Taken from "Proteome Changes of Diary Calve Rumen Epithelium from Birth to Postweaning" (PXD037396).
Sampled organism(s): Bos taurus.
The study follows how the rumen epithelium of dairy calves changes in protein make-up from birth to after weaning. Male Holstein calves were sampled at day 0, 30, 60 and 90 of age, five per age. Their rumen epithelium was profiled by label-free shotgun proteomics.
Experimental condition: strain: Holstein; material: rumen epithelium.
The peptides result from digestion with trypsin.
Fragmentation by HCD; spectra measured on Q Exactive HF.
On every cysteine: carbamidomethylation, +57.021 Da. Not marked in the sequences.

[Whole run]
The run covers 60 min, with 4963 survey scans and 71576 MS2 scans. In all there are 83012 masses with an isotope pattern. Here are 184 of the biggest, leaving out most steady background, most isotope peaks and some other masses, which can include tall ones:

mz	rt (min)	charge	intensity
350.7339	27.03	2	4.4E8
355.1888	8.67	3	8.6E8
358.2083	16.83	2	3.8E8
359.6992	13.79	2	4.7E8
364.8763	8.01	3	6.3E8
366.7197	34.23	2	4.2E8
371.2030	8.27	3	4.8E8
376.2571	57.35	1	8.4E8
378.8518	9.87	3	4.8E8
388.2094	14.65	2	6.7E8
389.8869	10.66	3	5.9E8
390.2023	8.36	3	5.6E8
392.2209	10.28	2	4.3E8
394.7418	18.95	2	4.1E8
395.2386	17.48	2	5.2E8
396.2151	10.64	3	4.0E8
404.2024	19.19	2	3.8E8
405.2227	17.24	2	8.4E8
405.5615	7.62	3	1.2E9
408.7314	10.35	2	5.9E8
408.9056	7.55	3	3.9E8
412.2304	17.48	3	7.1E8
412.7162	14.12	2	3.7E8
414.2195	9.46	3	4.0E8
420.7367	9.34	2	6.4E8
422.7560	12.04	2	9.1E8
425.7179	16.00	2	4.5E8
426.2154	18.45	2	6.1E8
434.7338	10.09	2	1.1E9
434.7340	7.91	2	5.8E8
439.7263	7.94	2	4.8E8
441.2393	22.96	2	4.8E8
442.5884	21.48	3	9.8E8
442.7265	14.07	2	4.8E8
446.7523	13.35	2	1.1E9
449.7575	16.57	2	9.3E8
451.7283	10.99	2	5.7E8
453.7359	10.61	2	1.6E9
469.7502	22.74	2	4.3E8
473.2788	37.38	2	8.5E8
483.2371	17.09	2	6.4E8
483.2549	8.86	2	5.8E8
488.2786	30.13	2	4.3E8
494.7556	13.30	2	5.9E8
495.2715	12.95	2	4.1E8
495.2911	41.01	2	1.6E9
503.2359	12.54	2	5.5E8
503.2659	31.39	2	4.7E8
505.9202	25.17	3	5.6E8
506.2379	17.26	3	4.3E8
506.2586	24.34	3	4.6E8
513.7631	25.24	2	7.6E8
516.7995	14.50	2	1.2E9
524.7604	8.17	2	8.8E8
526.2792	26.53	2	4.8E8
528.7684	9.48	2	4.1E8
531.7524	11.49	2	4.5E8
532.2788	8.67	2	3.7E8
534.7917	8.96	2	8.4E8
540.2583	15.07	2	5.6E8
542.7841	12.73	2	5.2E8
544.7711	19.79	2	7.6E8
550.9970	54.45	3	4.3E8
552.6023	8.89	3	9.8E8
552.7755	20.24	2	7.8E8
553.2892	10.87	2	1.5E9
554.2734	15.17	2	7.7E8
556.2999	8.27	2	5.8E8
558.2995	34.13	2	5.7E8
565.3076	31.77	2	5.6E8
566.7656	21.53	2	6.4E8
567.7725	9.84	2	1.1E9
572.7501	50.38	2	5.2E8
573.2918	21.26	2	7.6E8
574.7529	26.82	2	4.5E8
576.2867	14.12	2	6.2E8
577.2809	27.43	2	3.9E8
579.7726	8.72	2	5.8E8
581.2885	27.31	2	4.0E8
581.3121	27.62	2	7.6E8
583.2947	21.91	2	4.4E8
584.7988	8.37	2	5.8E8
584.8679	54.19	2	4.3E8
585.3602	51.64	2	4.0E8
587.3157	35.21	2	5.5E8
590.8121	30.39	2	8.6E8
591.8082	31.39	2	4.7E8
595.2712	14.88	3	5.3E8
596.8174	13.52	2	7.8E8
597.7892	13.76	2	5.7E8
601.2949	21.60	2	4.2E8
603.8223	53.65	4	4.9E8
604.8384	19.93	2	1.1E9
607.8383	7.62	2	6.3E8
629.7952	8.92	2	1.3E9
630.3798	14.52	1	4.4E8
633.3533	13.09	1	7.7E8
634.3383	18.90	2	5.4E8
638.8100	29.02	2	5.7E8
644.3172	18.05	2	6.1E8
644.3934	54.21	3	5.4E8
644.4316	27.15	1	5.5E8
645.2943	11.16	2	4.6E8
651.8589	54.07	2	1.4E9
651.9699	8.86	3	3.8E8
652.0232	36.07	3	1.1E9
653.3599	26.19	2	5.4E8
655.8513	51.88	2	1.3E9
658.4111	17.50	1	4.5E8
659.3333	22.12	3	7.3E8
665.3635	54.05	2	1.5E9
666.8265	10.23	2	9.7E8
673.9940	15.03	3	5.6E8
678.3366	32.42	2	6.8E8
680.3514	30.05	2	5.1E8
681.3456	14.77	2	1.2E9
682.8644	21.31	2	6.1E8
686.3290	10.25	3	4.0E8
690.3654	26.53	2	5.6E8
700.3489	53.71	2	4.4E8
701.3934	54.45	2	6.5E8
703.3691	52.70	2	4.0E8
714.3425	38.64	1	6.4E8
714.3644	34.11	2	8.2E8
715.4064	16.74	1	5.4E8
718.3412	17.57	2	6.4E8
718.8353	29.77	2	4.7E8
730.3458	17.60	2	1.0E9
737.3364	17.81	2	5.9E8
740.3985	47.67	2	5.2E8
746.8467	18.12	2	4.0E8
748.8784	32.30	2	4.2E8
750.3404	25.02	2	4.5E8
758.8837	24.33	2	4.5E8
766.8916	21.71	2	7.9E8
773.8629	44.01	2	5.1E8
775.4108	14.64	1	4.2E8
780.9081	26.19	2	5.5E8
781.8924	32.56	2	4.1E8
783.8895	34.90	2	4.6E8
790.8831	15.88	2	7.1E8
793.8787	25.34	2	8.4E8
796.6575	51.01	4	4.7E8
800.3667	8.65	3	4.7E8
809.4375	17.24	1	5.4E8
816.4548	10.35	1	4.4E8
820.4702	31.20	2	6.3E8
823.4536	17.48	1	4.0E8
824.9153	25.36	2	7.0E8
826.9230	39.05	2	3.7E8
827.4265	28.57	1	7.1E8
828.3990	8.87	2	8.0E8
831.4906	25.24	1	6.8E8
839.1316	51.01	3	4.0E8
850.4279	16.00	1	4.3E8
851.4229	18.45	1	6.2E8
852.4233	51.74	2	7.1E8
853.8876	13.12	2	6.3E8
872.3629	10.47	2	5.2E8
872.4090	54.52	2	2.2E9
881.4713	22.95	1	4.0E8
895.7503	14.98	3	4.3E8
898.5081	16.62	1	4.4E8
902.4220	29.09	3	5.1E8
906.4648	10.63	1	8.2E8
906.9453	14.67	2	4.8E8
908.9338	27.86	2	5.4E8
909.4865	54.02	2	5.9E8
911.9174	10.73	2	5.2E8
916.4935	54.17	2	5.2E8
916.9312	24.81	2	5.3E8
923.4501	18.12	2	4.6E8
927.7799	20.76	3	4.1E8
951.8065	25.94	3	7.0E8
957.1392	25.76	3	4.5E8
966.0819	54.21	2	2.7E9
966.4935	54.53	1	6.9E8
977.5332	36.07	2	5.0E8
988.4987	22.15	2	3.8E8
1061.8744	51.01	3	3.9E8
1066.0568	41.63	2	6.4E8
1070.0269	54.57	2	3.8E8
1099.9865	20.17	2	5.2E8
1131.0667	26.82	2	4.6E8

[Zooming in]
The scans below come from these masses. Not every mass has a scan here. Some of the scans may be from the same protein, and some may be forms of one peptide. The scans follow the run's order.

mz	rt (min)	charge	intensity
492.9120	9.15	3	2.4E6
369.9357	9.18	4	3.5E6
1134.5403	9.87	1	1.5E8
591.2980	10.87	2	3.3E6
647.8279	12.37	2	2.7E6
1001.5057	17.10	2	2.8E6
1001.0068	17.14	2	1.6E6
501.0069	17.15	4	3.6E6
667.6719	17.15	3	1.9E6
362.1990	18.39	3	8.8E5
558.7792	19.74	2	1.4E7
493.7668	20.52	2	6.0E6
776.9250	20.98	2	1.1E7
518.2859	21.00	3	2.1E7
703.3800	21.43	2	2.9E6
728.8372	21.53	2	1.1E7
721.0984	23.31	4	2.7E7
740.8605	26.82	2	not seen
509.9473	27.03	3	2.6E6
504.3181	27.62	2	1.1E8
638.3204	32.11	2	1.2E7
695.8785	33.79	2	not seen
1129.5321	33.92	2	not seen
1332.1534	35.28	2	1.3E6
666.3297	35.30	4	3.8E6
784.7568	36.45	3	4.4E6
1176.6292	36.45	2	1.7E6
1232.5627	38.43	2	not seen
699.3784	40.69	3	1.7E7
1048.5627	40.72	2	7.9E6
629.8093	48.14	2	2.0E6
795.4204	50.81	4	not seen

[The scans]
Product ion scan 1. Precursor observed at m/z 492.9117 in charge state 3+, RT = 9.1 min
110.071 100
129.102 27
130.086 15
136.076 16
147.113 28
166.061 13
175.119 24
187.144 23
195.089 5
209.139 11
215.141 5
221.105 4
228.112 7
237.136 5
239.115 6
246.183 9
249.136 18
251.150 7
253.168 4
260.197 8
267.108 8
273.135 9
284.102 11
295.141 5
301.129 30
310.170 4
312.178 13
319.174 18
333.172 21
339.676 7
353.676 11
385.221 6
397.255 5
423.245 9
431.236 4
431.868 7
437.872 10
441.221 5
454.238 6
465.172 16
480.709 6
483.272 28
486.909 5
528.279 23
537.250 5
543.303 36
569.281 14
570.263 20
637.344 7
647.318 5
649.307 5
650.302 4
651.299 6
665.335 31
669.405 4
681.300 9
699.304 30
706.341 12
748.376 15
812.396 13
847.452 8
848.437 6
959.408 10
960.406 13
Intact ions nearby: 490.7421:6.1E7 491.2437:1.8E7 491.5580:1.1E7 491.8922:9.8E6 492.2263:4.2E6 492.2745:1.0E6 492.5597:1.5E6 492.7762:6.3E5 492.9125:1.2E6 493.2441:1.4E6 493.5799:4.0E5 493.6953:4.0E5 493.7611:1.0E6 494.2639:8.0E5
What it could be:
* ERLEHLEEEHR, 99%
Labelled peaks: 110.071 (Imm-H), 665.335 (b5), 699.304 (y5), 175.119 (y1), 528.279 (b4), 333.172 (b5++), 570.263 (y4), 312.178 (y2), 812.396 (y6), 681.300 (y5-H2O), 637.344 (a5), 454.238 (b7++), 486.909 (parent-H2O+++), 441.221 (y3)

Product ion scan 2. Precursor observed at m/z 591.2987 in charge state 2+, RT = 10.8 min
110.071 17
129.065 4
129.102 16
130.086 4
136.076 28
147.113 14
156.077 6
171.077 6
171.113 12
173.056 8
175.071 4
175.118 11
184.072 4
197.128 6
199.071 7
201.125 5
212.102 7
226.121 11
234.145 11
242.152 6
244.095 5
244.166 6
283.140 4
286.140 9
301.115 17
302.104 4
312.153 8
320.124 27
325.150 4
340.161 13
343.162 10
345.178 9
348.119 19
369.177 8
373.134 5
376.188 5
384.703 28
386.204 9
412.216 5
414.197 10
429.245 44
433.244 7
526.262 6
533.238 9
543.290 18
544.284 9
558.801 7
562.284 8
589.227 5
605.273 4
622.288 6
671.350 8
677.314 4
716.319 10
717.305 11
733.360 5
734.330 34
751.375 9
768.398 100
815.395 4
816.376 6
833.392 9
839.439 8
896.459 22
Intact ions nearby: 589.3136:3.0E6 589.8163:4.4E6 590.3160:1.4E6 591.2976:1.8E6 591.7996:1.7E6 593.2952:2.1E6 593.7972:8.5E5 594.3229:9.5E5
What it could be:
* GDLGAPQNPNAK, 99%
Labelled peaks: 768.398 (y7), 429.245 (y4), 384.703 (y7++), 896.459 (y9), 543.290 (y5), 129.102 (y1-H2O), 147.113 (y1), 340.161 (PQN internal), 171.113 (LG internal), 226.121 (PQ internal), 414.197 (b5), 343.162 (b4), 751.375 (y7-NH3), 386.204 (a5), 286.140 (b3), 173.056 (b2), 671.350 (y6), 839.439 (y8), 212.102 (NP internal), 526.262 (y5-NH3), 622.288 (b7-NH3), 242.152 (LGA internal), 201.125 (y2-NH3), 376.188 (y7-NH3++), 412.216 (y4-NH3), 325.150 (b4-H2O), 130.086 (y1-NH3), 129.065 (GA internal), 283.140 (PNA internal)

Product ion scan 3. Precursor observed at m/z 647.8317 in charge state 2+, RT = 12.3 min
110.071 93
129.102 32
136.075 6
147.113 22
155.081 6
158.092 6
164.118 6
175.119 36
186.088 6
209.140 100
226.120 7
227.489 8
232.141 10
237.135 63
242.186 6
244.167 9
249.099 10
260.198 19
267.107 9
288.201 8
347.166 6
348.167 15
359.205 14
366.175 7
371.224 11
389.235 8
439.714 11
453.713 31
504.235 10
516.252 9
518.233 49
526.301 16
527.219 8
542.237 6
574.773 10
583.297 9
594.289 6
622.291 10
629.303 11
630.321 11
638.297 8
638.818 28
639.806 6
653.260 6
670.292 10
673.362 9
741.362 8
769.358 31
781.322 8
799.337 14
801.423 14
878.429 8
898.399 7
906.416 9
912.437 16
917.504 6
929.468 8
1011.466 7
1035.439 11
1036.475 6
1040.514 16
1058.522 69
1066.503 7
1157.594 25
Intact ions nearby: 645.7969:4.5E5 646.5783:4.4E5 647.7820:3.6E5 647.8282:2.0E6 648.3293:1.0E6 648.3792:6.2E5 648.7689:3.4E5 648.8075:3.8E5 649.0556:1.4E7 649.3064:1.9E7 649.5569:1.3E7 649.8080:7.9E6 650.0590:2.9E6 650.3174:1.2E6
What it could be:
* HVEQGAFHELK, 99%
Labelled peaks: 209.140 (a2), 110.071 (Imm-H), 1058.522 (y9), 237.135 (b2), 518.233 (b9++), 129.102 (y1-H2O), 453.713 (b8++), 769.358 (b7), 638.818 (parent-H2O++), 1157.594 (y10), 147.113 (y1), 260.198 (y2), 1040.514 (y9-H2O), 526.301 (y4), 348.167 (b3-H2O), 801.423 (y7), 371.224 (y3-H2O), 249.099 (HE-H2O internal), 574.773 (b10++), 622.291 (b6), 673.362 (y5), 267.107 (HE internal), 906.416 (b8), 389.235 (y3), 929.468 (y8), 741.362 (a7), 366.175 (b3), 186.088 (QG internal), 242.186 (y2-H2O), 158.092 (QG-CO internal)

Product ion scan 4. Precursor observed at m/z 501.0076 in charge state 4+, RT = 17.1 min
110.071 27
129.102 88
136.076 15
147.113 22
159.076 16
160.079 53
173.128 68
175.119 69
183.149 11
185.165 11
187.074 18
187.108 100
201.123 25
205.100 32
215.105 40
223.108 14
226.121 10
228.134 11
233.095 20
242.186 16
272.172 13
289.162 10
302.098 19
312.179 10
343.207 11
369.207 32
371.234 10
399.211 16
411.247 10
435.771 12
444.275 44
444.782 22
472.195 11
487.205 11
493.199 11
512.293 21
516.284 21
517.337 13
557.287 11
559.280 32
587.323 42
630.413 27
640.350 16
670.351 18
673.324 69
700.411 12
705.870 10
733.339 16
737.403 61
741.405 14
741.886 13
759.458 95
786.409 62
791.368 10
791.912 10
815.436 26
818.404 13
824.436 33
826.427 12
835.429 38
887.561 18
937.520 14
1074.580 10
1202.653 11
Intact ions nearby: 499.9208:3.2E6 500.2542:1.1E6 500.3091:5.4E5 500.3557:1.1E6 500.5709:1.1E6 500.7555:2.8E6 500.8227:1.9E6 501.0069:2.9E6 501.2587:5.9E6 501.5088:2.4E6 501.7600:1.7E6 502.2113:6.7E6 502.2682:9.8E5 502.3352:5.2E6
What it could be:
* MTVSTAAHGAHLSPQLSHR, 99%
Labelled peaks: 175.119 (y1), 737.403 (y6), 835.429 (y16++), 824.436 (y7), 205.100 (a2), 369.207 (y6++), 110.071 (Imm-H), 512.293 (y4), 233.095 (b2), 670.351 (y12++), 399.211 (y3), 640.350 (y5), 937.520 (y8), 826.427 (y16-H2O++), 557.287 (y16+++), 1074.580 (y9), 791.912 (y15++), 312.179 (y2), 705.870 (y13++)
Probably mixed in: IKEIAVTVK, 2+, precursor 500.82. Ions: 147.113 (y1), 242.186 (b2), 517.337 (y5), 630.413 (y6), 759.458 (y7), 887.561 (y8)

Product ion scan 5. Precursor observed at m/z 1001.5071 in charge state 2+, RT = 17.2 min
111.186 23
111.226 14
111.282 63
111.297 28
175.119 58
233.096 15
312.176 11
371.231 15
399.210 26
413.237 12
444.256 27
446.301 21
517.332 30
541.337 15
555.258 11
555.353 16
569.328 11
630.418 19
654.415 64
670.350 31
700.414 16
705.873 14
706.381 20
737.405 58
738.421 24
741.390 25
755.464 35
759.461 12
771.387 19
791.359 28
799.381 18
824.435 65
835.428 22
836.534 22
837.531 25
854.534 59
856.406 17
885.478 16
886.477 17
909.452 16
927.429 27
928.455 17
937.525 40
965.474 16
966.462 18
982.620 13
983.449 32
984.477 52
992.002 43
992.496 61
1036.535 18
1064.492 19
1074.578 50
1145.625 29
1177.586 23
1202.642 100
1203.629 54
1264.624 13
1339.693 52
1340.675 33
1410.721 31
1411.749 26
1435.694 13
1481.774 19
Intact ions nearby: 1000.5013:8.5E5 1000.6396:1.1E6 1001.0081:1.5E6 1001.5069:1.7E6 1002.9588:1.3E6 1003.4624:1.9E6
What it could be:
* MTVSTAAHGAHLSPQLSHR at M+1, 99%
Labelled peaks: 1202.642 (y11), 824.435 (y7), 992.496 (parent-NH3++), 175.119 (y1), 737.405 (y6), 1339.693 (y12), 1074.578 (y9), 992.002 (parent-H2O++), 937.525 (y8), 670.350 (y12++), 1410.721 (y13), 1145.625 (y10), 927.429 (b10), 399.210 (y3), 741.390 (y14++), 1177.586 (b12), 835.428 (y16++), 771.387 (a8), 1481.774 (y14), 1064.492 (b11), 799.381 (b8), 856.406 (b9), 233.096 (b2), 705.873 (y13++), 1264.624 (b13), 312.176 (y2)

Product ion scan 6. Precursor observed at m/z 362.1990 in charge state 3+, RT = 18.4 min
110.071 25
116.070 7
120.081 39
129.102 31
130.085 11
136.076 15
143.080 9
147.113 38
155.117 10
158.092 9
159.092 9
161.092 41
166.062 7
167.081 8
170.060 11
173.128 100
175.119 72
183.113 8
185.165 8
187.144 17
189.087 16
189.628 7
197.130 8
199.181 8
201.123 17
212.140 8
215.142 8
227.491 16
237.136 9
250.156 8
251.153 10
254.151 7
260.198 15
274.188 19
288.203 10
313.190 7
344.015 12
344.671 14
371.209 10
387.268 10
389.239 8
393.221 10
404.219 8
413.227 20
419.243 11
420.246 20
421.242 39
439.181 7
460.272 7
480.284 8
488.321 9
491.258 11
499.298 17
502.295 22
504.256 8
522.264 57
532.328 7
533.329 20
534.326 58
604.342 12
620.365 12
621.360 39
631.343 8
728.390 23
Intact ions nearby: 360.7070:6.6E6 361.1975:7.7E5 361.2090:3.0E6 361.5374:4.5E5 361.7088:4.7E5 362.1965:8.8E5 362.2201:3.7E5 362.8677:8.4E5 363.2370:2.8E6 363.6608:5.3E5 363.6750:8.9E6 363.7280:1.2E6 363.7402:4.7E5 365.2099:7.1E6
What it could be:
* MKPPEDIVR, 99%
Labelled peaks: 175.119 (y1), 728.390 (y6), 502.295 (y4), 413.227 (y7++), 274.188 (y2), 387.268 (y3), 158.092 (y1-NH3), 404.219 (y7-H2O++), 631.343 (y5)

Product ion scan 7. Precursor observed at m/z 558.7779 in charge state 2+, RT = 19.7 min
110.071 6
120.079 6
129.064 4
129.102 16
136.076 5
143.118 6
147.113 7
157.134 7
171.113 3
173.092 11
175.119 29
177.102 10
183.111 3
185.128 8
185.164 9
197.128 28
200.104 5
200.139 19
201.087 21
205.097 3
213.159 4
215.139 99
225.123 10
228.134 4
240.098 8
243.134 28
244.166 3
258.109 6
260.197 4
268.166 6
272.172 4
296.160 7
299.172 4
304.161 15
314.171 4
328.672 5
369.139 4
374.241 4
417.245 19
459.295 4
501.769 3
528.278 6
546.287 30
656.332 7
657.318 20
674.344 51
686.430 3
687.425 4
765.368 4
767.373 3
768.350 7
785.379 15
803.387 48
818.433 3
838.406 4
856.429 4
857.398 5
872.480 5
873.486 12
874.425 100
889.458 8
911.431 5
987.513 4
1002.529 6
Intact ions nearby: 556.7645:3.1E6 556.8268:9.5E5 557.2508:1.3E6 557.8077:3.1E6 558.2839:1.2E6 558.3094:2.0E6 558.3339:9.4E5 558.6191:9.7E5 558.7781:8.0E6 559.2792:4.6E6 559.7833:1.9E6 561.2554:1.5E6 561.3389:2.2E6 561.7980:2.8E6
What it could be:
* ELAEQELER, 99%
Labelled peaks: 874.425 (y7), 215.139 (a2), 674.344 (y5), 803.387 (y6), 546.287 (y4), 175.119 (y1), 243.134 (b2), 201.087 (AE internal), 657.318 (y5-NH3), 417.245 (y3), 304.161 (y2), 785.379 (y6-H2O), 173.092 (AE-CO internal), 225.123 (b2-H2O), 185.128 (LA internal), 240.098 (EQ-H2O internal), 296.160 (b3-H2O), 157.134 (LA-CO internal), 656.332 (y5-H2O), 258.109 (EQ internal), 528.278 (y4-H2O), 857.398 (y7-NH3), 328.672 (y5-H2O++), 314.171 (b3), 987.513 (y8)

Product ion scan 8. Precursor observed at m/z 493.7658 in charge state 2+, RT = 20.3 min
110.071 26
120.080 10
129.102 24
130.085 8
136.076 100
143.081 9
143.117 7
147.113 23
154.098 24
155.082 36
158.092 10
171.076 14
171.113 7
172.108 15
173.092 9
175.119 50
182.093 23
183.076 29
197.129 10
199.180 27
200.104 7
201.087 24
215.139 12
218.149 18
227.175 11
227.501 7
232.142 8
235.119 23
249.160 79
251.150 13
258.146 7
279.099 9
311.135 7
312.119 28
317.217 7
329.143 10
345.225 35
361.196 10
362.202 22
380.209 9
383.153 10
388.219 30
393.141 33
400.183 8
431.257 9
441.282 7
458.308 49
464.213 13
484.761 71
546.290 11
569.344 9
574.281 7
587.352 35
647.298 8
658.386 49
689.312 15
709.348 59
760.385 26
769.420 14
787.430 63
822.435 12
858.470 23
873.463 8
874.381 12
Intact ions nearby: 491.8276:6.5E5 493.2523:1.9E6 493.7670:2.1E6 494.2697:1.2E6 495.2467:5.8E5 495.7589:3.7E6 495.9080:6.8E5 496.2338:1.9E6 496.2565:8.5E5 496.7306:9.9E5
What it could be:
* QAEAELGLR, 99%
Labelled peaks: 484.761 (parent-H2O++), 787.430 (y7), 175.119 (y1), 458.308 (y4), 658.386 (y6), 587.352 (y5), 345.225 (y3), 183.076 (b2-NH3), 312.119 (b3-NH3), 858.470 (y8), 182.093 (b2-H2O), 172.108 (a2), 769.420 (y7-H2O), 158.092 (y1-NH3), 383.153 (b4-NH3), 329.143 (b3), 569.344 (y5-H2O), 400.183 (b4), 200.104 (b2), 311.135 (b3-H2O), 441.282 (y4-NH3)

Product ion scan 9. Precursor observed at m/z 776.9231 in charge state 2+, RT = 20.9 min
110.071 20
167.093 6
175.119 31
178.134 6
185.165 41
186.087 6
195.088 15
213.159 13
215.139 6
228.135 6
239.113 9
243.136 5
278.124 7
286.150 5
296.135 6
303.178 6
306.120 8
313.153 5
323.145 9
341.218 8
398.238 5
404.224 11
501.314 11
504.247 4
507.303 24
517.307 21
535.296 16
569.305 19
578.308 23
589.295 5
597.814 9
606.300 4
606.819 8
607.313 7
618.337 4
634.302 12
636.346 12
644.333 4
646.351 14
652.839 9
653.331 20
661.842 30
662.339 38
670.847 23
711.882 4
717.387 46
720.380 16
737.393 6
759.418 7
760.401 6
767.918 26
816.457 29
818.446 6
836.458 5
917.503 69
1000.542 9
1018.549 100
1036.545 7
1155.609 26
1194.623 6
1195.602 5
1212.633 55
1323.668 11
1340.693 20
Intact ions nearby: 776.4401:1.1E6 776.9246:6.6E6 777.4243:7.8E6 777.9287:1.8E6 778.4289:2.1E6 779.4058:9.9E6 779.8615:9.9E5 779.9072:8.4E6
What it could be:
* LVQGHTTVAELTQR, 99%
Labelled peaks: 1018.549 (y9), 917.503 (y8), 1212.633 (y11), 717.387 (y6), 185.165 (a2), 662.339 (y12-NH3++), 175.119 (y1), 661.842 (y12-H2O++), 816.457 (y7), 1155.609 (y10), 767.918 (parent-H2O++), 507.303 (a5), 578.308 (y10++), 670.847 (y12++), 517.307 (y4), 1340.693 (y12), 110.071 (Imm-H), 569.305 (y10-H2O++), 720.380 (y13++), 535.296 (b5), 195.088 (GH internal), 646.351 (y5), 213.159 (b2), 636.346 (b6), 1323.668 (y12-NH3), 404.224 (y3), 597.814 (y11-H2O++), 1000.542 (y9-H2O), 323.145 (QGH internal), 239.113 (HT internal), 606.819 (y11++), 341.218 (b3), 1036.545 (b10), 278.124 (GHT-H2O internal), 818.446 (b8-H2O), 296.135 (GHT internal), 228.135 (VQ internal), 737.393 (b7), 215.139 (LT internal), 186.087 (QG internal), 167.093 (GH-CO internal), 303.178 (y2), 1194.623 (y11-H2O), 1195.602 (y11-NH3), 398.238 (b4), 286.150 (y2-NH3), 836.458 (b8), 618.337 (b6-H2O)

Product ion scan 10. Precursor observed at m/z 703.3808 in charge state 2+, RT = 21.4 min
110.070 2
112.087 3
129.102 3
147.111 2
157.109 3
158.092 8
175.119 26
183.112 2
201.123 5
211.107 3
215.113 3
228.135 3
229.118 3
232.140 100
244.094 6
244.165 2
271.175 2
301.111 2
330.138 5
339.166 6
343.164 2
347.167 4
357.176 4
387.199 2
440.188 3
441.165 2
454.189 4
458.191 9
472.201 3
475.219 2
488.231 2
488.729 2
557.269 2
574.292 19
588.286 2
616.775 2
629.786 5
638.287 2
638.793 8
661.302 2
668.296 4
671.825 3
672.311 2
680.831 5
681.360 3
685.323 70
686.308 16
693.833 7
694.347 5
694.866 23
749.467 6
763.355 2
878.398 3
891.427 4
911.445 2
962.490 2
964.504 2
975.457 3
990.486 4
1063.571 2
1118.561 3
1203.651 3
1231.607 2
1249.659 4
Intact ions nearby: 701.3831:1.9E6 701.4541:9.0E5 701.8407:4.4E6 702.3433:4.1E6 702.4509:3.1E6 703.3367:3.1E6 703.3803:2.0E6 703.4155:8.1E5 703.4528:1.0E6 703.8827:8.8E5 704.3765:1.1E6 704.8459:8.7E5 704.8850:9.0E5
What it could be:
* RGEVGTYQVQLR, 99%
Labelled peaks: 175.119 (y1), 694.866 (parent-NH3++), 158.092 (y1-NH3), 891.427 (b8), 1249.659 (y11), 990.486 (b9), 1118.561 (b10), 157.109 (y1-H2O), 112.087 (Imm-R-NH3), 1063.571 (y9), 763.355 (b7), 964.504 (y8), 271.175 (y2-NH3), 343.164 (b3)

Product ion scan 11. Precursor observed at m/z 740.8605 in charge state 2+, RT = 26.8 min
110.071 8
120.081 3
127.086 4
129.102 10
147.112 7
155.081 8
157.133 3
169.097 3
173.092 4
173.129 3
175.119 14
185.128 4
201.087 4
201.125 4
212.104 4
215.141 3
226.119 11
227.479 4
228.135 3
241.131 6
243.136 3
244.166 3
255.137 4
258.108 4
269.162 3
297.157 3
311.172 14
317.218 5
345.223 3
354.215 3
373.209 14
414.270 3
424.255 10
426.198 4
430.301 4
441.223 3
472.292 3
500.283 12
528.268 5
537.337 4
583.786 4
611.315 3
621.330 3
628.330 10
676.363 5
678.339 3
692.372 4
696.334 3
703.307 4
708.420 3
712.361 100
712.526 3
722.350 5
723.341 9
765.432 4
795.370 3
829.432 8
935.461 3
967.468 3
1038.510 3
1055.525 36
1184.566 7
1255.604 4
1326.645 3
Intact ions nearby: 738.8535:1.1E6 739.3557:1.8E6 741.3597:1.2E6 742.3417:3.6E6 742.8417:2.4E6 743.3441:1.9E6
What it could be:
* GPAAEPEHAFEGLR, 99%
Labelled peaks: 1055.525 (y9), 175.119 (y1), 226.119 (b3), 155.081 (b2), 110.071 (Imm-H), 829.432 (y7), 1184.566 (y10), 528.268 (y9++), 692.372 (y6), 173.092 (AE-CO internal), 127.086 (a2), 583.786 (y10-H2O++), 201.087 (AE internal), 426.198 (b5), 1255.604 (y11), 1326.645 (y12), 1038.510 (y9-NH3), 297.157 (b4), 120.081 (Imm-F), 621.330 (y5), 169.097 (PA internal), 269.162 (a4), 345.223 (y3)

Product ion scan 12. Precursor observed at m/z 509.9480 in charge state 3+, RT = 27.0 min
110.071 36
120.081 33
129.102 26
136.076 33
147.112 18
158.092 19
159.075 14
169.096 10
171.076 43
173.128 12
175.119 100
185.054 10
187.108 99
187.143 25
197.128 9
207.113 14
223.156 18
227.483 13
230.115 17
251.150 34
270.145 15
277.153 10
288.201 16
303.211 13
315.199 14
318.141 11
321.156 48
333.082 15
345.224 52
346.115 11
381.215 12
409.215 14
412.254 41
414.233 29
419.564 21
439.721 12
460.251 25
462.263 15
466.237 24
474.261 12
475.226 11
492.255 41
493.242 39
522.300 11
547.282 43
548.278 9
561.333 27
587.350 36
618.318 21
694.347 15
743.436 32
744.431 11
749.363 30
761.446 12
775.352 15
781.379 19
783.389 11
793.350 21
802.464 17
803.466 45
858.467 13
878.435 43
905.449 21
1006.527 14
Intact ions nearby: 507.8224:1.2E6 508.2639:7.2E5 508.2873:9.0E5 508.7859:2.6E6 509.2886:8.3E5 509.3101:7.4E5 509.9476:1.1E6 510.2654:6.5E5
What it could be:
* GTIHLKPSFSN(+0.98)GLR, 99%
Labelled peaks: 175.119 (y1), 345.224 (y3), 547.282 (y5), 878.435 (y8), 110.071 (Imm-H), 120.081 (Imm-F), 460.251 (y4), 419.564 (y11+++), 158.092 (y1-NH3), 781.379 (y7), 288.201 (y2), 694.347 (y6), 409.215 (b4), 159.075 (b2), 1006.527 (y9), 439.721 (y8++), 522.300 (b5)

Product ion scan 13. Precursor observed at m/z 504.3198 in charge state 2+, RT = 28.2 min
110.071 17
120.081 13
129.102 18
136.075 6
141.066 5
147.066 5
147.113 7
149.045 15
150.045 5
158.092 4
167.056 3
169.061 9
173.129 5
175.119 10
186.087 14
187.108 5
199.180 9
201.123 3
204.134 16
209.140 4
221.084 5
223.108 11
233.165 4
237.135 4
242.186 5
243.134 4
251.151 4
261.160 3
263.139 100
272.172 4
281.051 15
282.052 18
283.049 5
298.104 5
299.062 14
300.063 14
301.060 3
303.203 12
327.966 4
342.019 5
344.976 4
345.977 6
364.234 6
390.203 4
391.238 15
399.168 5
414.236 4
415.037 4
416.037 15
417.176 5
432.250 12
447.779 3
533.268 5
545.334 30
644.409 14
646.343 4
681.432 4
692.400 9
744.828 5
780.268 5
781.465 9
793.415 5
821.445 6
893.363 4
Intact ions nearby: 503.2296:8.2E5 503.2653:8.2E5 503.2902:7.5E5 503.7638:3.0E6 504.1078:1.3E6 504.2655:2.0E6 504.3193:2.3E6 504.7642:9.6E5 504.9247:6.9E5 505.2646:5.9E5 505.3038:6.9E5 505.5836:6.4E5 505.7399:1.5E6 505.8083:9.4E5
What it could be:
* ILHVLGSIR, 99%
Labelled peaks: 110.071 (Imm-H), 391.238 (y7++), 644.409 (y6), 175.119 (y1), 781.465 (y7), 199.180 (a2), 364.234 (b3), 158.092 (y1-NH3), 447.779 (y8++)

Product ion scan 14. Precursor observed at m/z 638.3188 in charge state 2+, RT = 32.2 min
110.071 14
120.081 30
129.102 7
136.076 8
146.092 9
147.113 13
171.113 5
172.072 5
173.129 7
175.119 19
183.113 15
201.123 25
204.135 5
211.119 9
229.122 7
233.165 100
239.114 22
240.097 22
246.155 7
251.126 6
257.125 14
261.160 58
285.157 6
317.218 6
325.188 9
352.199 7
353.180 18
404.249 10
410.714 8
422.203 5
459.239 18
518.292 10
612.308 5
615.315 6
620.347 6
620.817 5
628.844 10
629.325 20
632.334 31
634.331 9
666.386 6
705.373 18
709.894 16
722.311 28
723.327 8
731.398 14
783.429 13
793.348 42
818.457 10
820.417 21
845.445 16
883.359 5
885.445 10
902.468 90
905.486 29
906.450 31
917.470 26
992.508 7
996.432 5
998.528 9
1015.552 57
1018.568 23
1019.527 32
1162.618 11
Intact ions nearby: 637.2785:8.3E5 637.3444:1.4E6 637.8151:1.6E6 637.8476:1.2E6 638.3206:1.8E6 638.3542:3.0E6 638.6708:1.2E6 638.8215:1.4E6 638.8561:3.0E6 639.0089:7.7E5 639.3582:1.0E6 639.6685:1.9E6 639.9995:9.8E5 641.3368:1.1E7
What it could be:
* QQLLASMEEAR, 99%
Labelled peaks: 793.348 (y7), 1019.527 (y9), 722.311 (y6), 239.114 (b2-H2O), 240.097 (b2-NH3), 629.325 (parent-H2O++), 175.119 (y1), 353.180 (b3-NH3), 257.125 (b2), 352.199 (b3-H2O), 246.155 (y2)
Probably mixed in: IFIGNVNNSGLK, 2+, precursor 638.35. Ions: 147.113 (y1), 261.160 (b2), 317.218 (y3), 404.249 (y4), 518.292 (y5), 632.334 (y6), 845.445 (y8), 902.468 (y9), 1015.552 (y10), 1162.618 (y11)

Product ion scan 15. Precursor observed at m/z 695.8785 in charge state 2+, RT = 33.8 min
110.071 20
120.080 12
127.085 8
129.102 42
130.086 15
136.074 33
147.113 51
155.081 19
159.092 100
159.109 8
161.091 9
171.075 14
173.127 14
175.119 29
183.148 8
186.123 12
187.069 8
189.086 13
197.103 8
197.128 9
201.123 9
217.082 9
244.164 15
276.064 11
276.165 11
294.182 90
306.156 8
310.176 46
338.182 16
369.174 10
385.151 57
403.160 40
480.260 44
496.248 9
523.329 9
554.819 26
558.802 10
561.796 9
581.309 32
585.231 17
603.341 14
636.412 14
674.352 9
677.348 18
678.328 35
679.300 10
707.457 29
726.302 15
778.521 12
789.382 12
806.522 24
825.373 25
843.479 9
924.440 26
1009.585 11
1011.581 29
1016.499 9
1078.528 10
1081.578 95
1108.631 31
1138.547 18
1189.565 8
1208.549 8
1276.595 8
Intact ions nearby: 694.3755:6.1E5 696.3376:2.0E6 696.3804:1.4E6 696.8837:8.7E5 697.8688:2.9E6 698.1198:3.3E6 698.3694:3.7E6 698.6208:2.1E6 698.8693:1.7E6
What it could be:
* GRVPLLAVCDYK, 99%
Labelled peaks: 1081.578 (b10), 147.113 (y1), 310.176 (y2), 129.102 (y1-H2O), 136.074 (Imm-Y), 707.457 (b7), 806.522 (b8), 585.231 (y4), 130.086 (y1-NH3), 636.412 (b6), 369.174 (y6-H2O++), 523.329 (b5), 197.103 (b2-NH3)

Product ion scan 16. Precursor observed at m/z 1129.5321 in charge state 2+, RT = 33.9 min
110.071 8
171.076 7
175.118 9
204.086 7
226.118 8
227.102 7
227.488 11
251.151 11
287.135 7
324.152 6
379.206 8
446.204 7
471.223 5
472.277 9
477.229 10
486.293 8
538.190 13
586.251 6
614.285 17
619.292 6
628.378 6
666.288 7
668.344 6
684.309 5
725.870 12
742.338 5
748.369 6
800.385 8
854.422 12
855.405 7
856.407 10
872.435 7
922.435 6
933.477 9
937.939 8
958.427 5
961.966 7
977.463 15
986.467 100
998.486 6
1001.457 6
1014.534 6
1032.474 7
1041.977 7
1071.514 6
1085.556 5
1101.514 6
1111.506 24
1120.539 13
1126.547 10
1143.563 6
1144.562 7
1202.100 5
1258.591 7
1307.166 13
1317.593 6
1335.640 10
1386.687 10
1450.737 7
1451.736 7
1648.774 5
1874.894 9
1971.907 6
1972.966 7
What it could be:
* SAQPPEFDSGVETLSVHTDNK, 90%
Labelled peaks: 986.467 (y18++), 614.285 (y5), 977.463 (y18-H2O++), 1120.539 (parent-H2O++), 477.229 (y4), 1126.547 (y10-NH3), 1386.687 (y13), 1874.894 (y17), 937.939 (y17++), 110.071 (Imm-H), 226.118 (QP internal), 800.385 (y7), 1041.977 (y19-NH3++), 1144.562 (y10 isotope), 287.135 (b3), 227.102 (PE internal), 1143.563 (y10), 1971.907 (y18), 324.152 (PPE internal), 586.251 (PPEFD internal), 1014.534 (y9), 471.223 (PPEF internal), 1648.774 (y15)

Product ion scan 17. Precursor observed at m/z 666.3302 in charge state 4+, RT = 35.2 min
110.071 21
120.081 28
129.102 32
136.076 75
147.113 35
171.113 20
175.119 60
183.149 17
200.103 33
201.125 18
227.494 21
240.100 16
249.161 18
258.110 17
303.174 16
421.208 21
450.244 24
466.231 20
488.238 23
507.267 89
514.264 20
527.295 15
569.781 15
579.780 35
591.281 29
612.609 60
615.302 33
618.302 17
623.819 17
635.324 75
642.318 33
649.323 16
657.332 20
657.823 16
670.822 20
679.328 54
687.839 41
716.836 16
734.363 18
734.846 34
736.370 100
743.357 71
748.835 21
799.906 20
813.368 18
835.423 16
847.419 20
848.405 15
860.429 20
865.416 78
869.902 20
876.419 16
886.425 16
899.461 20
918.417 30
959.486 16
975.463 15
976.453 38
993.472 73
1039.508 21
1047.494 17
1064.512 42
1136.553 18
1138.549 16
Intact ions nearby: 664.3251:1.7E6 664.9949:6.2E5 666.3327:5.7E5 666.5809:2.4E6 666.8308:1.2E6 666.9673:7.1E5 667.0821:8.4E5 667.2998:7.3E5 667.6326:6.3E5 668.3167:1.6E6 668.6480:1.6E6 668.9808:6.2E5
What it could be:
* RLQEDKEQMAQQLAQETQGFQR, 99%
Labelled peaks: 736.370 (y6), 507.267 (y4), 865.416 (y7), 635.324 (y5), 993.472 (y8), 743.357 (b12++), 175.119 (y1), 679.328 (b11++), 1064.512 (y9), 976.453 (y8-NH3), 579.780 (b9++), 734.846 (b12-NH3++), 615.302 (b10++), 642.318 (b5), 200.103 (AQ internal), 120.081 (Imm-F), 450.244 (y3), 488.238 (y8-H2O++), 847.419 (y7-H2O), 799.906 (b13++), 899.461 (b7), 514.264 (b8++), 670.822 (b11-NH3++), 734.363 (b12-H2O++), 618.302 (y5-NH3), 1047.494 (y9-NH3), 258.110 (QE internal), 240.100 (QE-H2O internal), 303.174 (y2), 835.423 (b14++), 975.463 (y8-H2O), 527.295 (b4)

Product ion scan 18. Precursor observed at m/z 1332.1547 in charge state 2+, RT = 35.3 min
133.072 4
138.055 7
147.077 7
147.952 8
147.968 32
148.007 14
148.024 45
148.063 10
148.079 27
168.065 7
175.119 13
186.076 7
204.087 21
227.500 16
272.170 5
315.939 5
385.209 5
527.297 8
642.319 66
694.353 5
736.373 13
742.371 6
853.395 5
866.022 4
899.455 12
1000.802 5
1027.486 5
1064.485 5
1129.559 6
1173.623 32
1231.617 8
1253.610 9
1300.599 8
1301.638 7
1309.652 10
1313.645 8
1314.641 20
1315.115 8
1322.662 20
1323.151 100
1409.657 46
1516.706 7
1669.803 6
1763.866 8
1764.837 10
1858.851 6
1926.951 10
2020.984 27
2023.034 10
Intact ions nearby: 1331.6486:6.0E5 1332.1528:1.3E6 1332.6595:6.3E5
What it could be:
* RLQEDKEQMAQQLAQETQGFQR at M+1, 90%
Labelled peaks: 1323.151 (parent-NH3++), 642.319 (b5), 2020.984 (y17), 1322.662 (parent-H2O++), 175.119 (y1), 736.373 (y6), 899.455 (b7), 1926.951 (b16), 1253.610 (y21++), 527.297 (b4), 1763.866 (y15), 1669.803 (b14)

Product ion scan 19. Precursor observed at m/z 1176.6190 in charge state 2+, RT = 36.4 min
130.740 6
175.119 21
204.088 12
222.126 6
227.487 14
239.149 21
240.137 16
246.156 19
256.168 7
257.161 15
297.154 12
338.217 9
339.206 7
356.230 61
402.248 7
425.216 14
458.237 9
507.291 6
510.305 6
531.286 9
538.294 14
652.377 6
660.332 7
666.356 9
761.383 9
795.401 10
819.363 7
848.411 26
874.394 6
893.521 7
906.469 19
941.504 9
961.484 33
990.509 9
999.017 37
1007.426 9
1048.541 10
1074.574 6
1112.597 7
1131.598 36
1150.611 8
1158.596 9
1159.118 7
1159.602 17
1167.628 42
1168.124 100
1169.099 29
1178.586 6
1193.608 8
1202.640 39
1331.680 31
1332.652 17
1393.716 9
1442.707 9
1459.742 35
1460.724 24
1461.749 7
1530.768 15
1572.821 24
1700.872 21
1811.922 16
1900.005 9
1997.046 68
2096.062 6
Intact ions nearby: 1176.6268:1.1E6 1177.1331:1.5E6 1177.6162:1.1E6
What it could be:
* QKVPAQQLQEAGILSTEEVQR, 90%
Labelled peaks: 1168.124 (parent-NH3++), 1997.046 (y18), 356.230 (b3), 1167.628 (parent-H2O++), 1202.640 (y11), 999.017 (y18++), 1131.598 (y10), 1459.742 (y13), 961.484 (y8), 1331.680 (y12), 848.411 (y7), 1572.821 (y14), 175.119 (y1), 1700.872 (y15), 239.149 (b2-H2O), 906.469 (y16-NH3++), 1811.922 (y16-NH3), 240.137 (b2-NH3), 257.161 (b2), 538.294 (PAQQL internal), 425.216 (PAQQ internal), 297.154 (PAQ internal), 1048.541 (y19++), 761.383 (y6), 531.286 (y4), 666.356 (y12++), 990.509 (y18-NH3++), 338.217 (b3-H2O), 1442.707 (y13-NH3), 1900.005 (y17), 1150.611 (b10), 1112.597 (y20++), 402.248 (y3), 339.206 (b3-NH3), 893.521 (b8), 660.332 (y5), 652.377 (b6), 507.291 (b5-NH3), 1074.574 (y9), 2096.062 (y19)

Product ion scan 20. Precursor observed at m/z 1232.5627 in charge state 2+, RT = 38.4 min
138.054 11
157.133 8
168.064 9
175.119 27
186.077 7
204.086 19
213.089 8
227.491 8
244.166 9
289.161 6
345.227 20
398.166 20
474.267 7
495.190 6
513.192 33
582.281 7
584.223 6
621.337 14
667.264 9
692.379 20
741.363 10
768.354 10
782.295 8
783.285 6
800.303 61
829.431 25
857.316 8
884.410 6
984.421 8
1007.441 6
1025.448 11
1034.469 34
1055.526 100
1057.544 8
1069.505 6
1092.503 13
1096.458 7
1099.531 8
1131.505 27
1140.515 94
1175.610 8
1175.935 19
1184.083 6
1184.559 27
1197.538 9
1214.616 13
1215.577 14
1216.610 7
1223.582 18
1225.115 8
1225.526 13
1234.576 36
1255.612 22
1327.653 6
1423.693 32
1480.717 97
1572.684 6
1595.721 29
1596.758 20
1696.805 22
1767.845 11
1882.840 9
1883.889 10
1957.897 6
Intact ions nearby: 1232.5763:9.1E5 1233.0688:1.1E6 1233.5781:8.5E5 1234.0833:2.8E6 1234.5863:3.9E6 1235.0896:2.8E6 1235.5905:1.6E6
Compared with scan 11, this peptide measures about 983.40 Da heavier. The peaks in common include scan 11's y1, y3, y5, y6, y7, y9, y10 and y11.
What it could be:
* ALPN(+0.98)GQDATDGPAAEPEHAFEGLR, 95%
Labelled peaks: 1055.526 (y9), 1480.717 (y14), 1140.515 (y22++), 1034.469 (y20++), 513.192 (PN(+0.98)GQD internal), 1423.693 (y13), 1595.721 (y15), 1184.559 (y10), 175.119 (y1), 1131.505 (y22-H2O++), 829.431 (y7), 1696.805 (y16), 1255.612 (y11), 345.227 (y3), 398.166 (PN(+0.98)GQ internal), 692.379 (y6), 1223.582 (parent-H2O++), 621.337 (y5), 1767.845 (y17), 1025.448 (y20-H2O++), 768.354 (b8), 1882.840 (y18), 213.089 (PN(+0.98) internal), 157.133 (a2), 984.421 (b10), 474.267 (y4), 582.281 (b6), 884.410 (y17++)

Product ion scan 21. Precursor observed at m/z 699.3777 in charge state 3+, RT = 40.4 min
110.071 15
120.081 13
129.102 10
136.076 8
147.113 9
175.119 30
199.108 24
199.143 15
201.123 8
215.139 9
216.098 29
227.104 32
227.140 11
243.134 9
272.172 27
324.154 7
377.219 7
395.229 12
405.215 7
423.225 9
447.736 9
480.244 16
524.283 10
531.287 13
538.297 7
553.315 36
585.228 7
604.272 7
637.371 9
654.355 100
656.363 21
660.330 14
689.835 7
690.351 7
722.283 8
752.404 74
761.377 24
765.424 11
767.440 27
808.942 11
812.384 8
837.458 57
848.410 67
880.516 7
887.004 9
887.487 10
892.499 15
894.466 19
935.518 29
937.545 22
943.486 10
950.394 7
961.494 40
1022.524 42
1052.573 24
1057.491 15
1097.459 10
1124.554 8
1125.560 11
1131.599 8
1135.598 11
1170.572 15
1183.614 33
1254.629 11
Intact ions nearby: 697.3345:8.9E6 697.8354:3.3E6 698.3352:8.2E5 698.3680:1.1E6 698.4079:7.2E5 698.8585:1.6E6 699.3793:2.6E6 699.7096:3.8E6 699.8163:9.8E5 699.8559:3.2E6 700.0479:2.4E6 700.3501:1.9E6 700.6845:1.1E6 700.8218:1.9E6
Against scan 19, the neutral mass is about 256.11 Da lighter. Recurring here: that scan's y1, y4, y5, y6, y7, y8 and y10.
What it could be:
* VPAQQLQEAGILSTEEVQR, 90%
Labelled peaks: 848.410 (y7), 1022.524 (b10), 961.494 (y8), 175.119 (y1), 761.377 (y6), 894.466 (b8), 660.330 (y5), 531.287 (y4), 765.424 (b7), 524.283 (b5), 943.486 (y8-H2O), 637.371 (b6), 1131.599 (y10), 538.297 (PAQQL internal)
Probably mixed in: SQMDGLIPGVEPR, 2+, precursor 699.86. Ions: 216.098 (b2), 272.172 (y2), 654.355 (y6), 767.440 (y7), 937.545 (y9), 1052.573 (y10), 1183.614 (y11)

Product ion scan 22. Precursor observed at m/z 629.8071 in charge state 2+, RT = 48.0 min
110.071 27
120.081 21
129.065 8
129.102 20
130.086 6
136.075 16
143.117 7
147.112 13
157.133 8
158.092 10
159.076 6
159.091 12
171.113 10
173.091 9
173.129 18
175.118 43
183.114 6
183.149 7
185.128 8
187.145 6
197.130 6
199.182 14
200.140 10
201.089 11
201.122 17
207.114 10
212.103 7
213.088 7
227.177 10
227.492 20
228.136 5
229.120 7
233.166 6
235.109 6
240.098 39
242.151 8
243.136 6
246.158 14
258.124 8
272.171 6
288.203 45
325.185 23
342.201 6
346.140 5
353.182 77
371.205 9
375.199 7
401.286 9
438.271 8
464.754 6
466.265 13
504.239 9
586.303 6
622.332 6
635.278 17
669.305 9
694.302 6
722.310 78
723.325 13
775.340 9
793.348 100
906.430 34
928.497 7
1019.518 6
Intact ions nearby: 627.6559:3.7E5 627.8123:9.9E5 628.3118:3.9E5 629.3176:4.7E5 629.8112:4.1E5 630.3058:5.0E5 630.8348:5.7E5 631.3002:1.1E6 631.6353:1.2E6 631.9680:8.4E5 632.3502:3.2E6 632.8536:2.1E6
Against scan 14, the neutral mass is about 17.02 Da lighter. Recurring here: that scan's y1, y2, y6, y7 and y9. Shifted by that mass: that scan's b2 to 240.098.
What it could be:
* (-17.03)-QQLLASMEEAR, 99%
Labelled peaks: 793.348 (y7), 722.310 (y6), 353.182 (b3), 175.118 (y1), 240.098 (b2), 906.430 (y8), 325.185 (a3), 635.278 (y5), 246.158 (y2), 199.182 (LL-CO internal), 466.265 (b4), 201.089 (EA internal), 158.092 (y1-NH3), 227.177 (LL internal), 173.091 (EA-CO internal), 775.340 (y7-H2O), 504.239 (y4), 438.271 (a4), 185.128 (LA internal), 157.133 (LA-CO internal), 242.151 (QL internal), 375.199 (y3), 212.103 (a2), 159.076 (AS internal), 1019.518 (y9)

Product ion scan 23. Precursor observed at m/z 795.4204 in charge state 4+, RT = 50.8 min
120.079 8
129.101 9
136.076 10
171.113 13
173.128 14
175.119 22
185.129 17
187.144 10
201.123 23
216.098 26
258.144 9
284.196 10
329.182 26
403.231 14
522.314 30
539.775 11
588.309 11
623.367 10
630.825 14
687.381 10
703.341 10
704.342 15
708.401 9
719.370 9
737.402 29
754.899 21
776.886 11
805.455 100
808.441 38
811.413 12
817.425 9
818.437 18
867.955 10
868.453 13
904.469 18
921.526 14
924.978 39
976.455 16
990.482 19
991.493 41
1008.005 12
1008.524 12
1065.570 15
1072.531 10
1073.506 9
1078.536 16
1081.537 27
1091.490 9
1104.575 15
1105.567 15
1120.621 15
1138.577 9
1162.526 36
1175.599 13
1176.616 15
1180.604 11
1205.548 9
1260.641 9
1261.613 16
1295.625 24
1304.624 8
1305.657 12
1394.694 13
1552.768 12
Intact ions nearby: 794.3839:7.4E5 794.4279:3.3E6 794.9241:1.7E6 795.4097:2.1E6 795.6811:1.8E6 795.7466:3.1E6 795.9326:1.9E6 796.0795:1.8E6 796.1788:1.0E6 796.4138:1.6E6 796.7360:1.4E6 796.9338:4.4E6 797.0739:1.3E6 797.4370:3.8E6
What it could be:
* ITNNVQRPGFASHAAGINPSELVPYGLSLR, 90%
Labelled peaks: 805.455 (y7), 924.978 (b18++), 808.441 (b7-H2O), 1081.537 (b21++), 329.182 (b3), 175.119 (y1), 403.231 (y7++), 868.453 (b17++ isotope), 1008.005 (b20-H2O++), 811.413 (b16++), 867.955 (b17++), 136.076 (Imm-Y), 187.144 (a2), 1072.531 (b21-H2O++), 708.401 (y6), 258.144 (GLS internal), 120.079 (Imm-F)

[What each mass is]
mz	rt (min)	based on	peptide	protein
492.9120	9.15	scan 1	ERLEHLEEEHR	PLEC
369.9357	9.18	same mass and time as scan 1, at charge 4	ERLEHLEEEHR	PLEC
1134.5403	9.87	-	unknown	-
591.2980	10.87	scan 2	GDLGAPQNPNAK	ITGB4
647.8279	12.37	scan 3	HVEQGAFHELK	ITGB4
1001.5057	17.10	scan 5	MTVSTAAHGAHLSPQLSHR at M+1	ITGB4
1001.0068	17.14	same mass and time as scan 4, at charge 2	MTVSTAAHGAHLSPQLSHR	ITGB4
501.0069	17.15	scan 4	MTVSTAAHGAHLSPQLSHR	ITGB4
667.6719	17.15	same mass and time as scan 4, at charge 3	MTVSTAAHGAHLSPQLSHR	ITGB4
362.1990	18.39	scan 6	MKPPEDIVR	TJP1
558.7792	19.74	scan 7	ELAEQELER	PLEC
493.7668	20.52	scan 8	QAEAELGLR	PLEC
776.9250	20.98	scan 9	LVQGHTTVAELTQR	PLEC
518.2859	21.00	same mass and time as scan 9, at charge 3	LVQGHTTVAELTQR	PLEC
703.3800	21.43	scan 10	RGEVGTYQVQLR	ITGB4
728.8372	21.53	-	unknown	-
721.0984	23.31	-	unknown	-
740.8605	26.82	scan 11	GPAAEPEHAFEGLR	PLEC
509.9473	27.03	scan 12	GTIHLKPSFSN(+0.98)GLR	ITGB4
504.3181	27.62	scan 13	ILHVLGSIR	ACTR10
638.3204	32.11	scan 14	QQLLASMEEAR	PLEC
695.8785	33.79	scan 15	GRVPLLAVCDYK	PLEC
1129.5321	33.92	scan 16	SAQPPEFDSGVETLSVHTDNK	TJP1
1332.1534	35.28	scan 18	RLQEDKEQMAQQLAQETQGFQR at M+1	PLEC
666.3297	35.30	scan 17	RLQEDKEQMAQQLAQETQGFQR	PLEC
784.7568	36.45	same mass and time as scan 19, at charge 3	QKVPAQQLQEAGILSTEEVQR	PLEC
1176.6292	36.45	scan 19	QKVPAQQLQEAGILSTEEVQR	PLEC
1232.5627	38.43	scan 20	ALPN(+0.98)GQDATDGPAAEPEHAFEGLR	PLEC
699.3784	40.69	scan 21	VPAQQLQEAGILSTEEVQR	PLEC
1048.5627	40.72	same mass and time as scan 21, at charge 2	VPAQQLQEAGILSTEEVQR	PLEC
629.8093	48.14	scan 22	(-17.03)-QQLLASMEEAR	PLEC
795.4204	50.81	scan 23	ITNNVQRPGFASHAAGINPSELVPYGLSLR	ITGB4

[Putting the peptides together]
- Scans 1, 7, 8, 9, 11, 14, 15, 17, 18, 19, 20, 21 and 22: 11 peptides of Plectin (PLEC, A0A3Q1NIP5). These scans cover residues 789-800, 1525-1533, 1701-1709, 2358-2379, 2559-2569, 2609-2619 and 2638-2696 of its 4558 residues.
- Scans 2, 3, 4, 5, 10, 12 and 23: 6 peptides of Integrin beta (ITGB4, E1B864). These scans cover residues 402-413, 433-446, 795-824, 906-916, 1126-1137 and 1455-1473 of its 1814 residues.
- Scans 6 and 16: 2 peptides of Zona occludens protein 1 (TJP1, A0AAA9S4Y0). These scans cover residues 1421-1429 and 1666-1686 of its 1855 residues.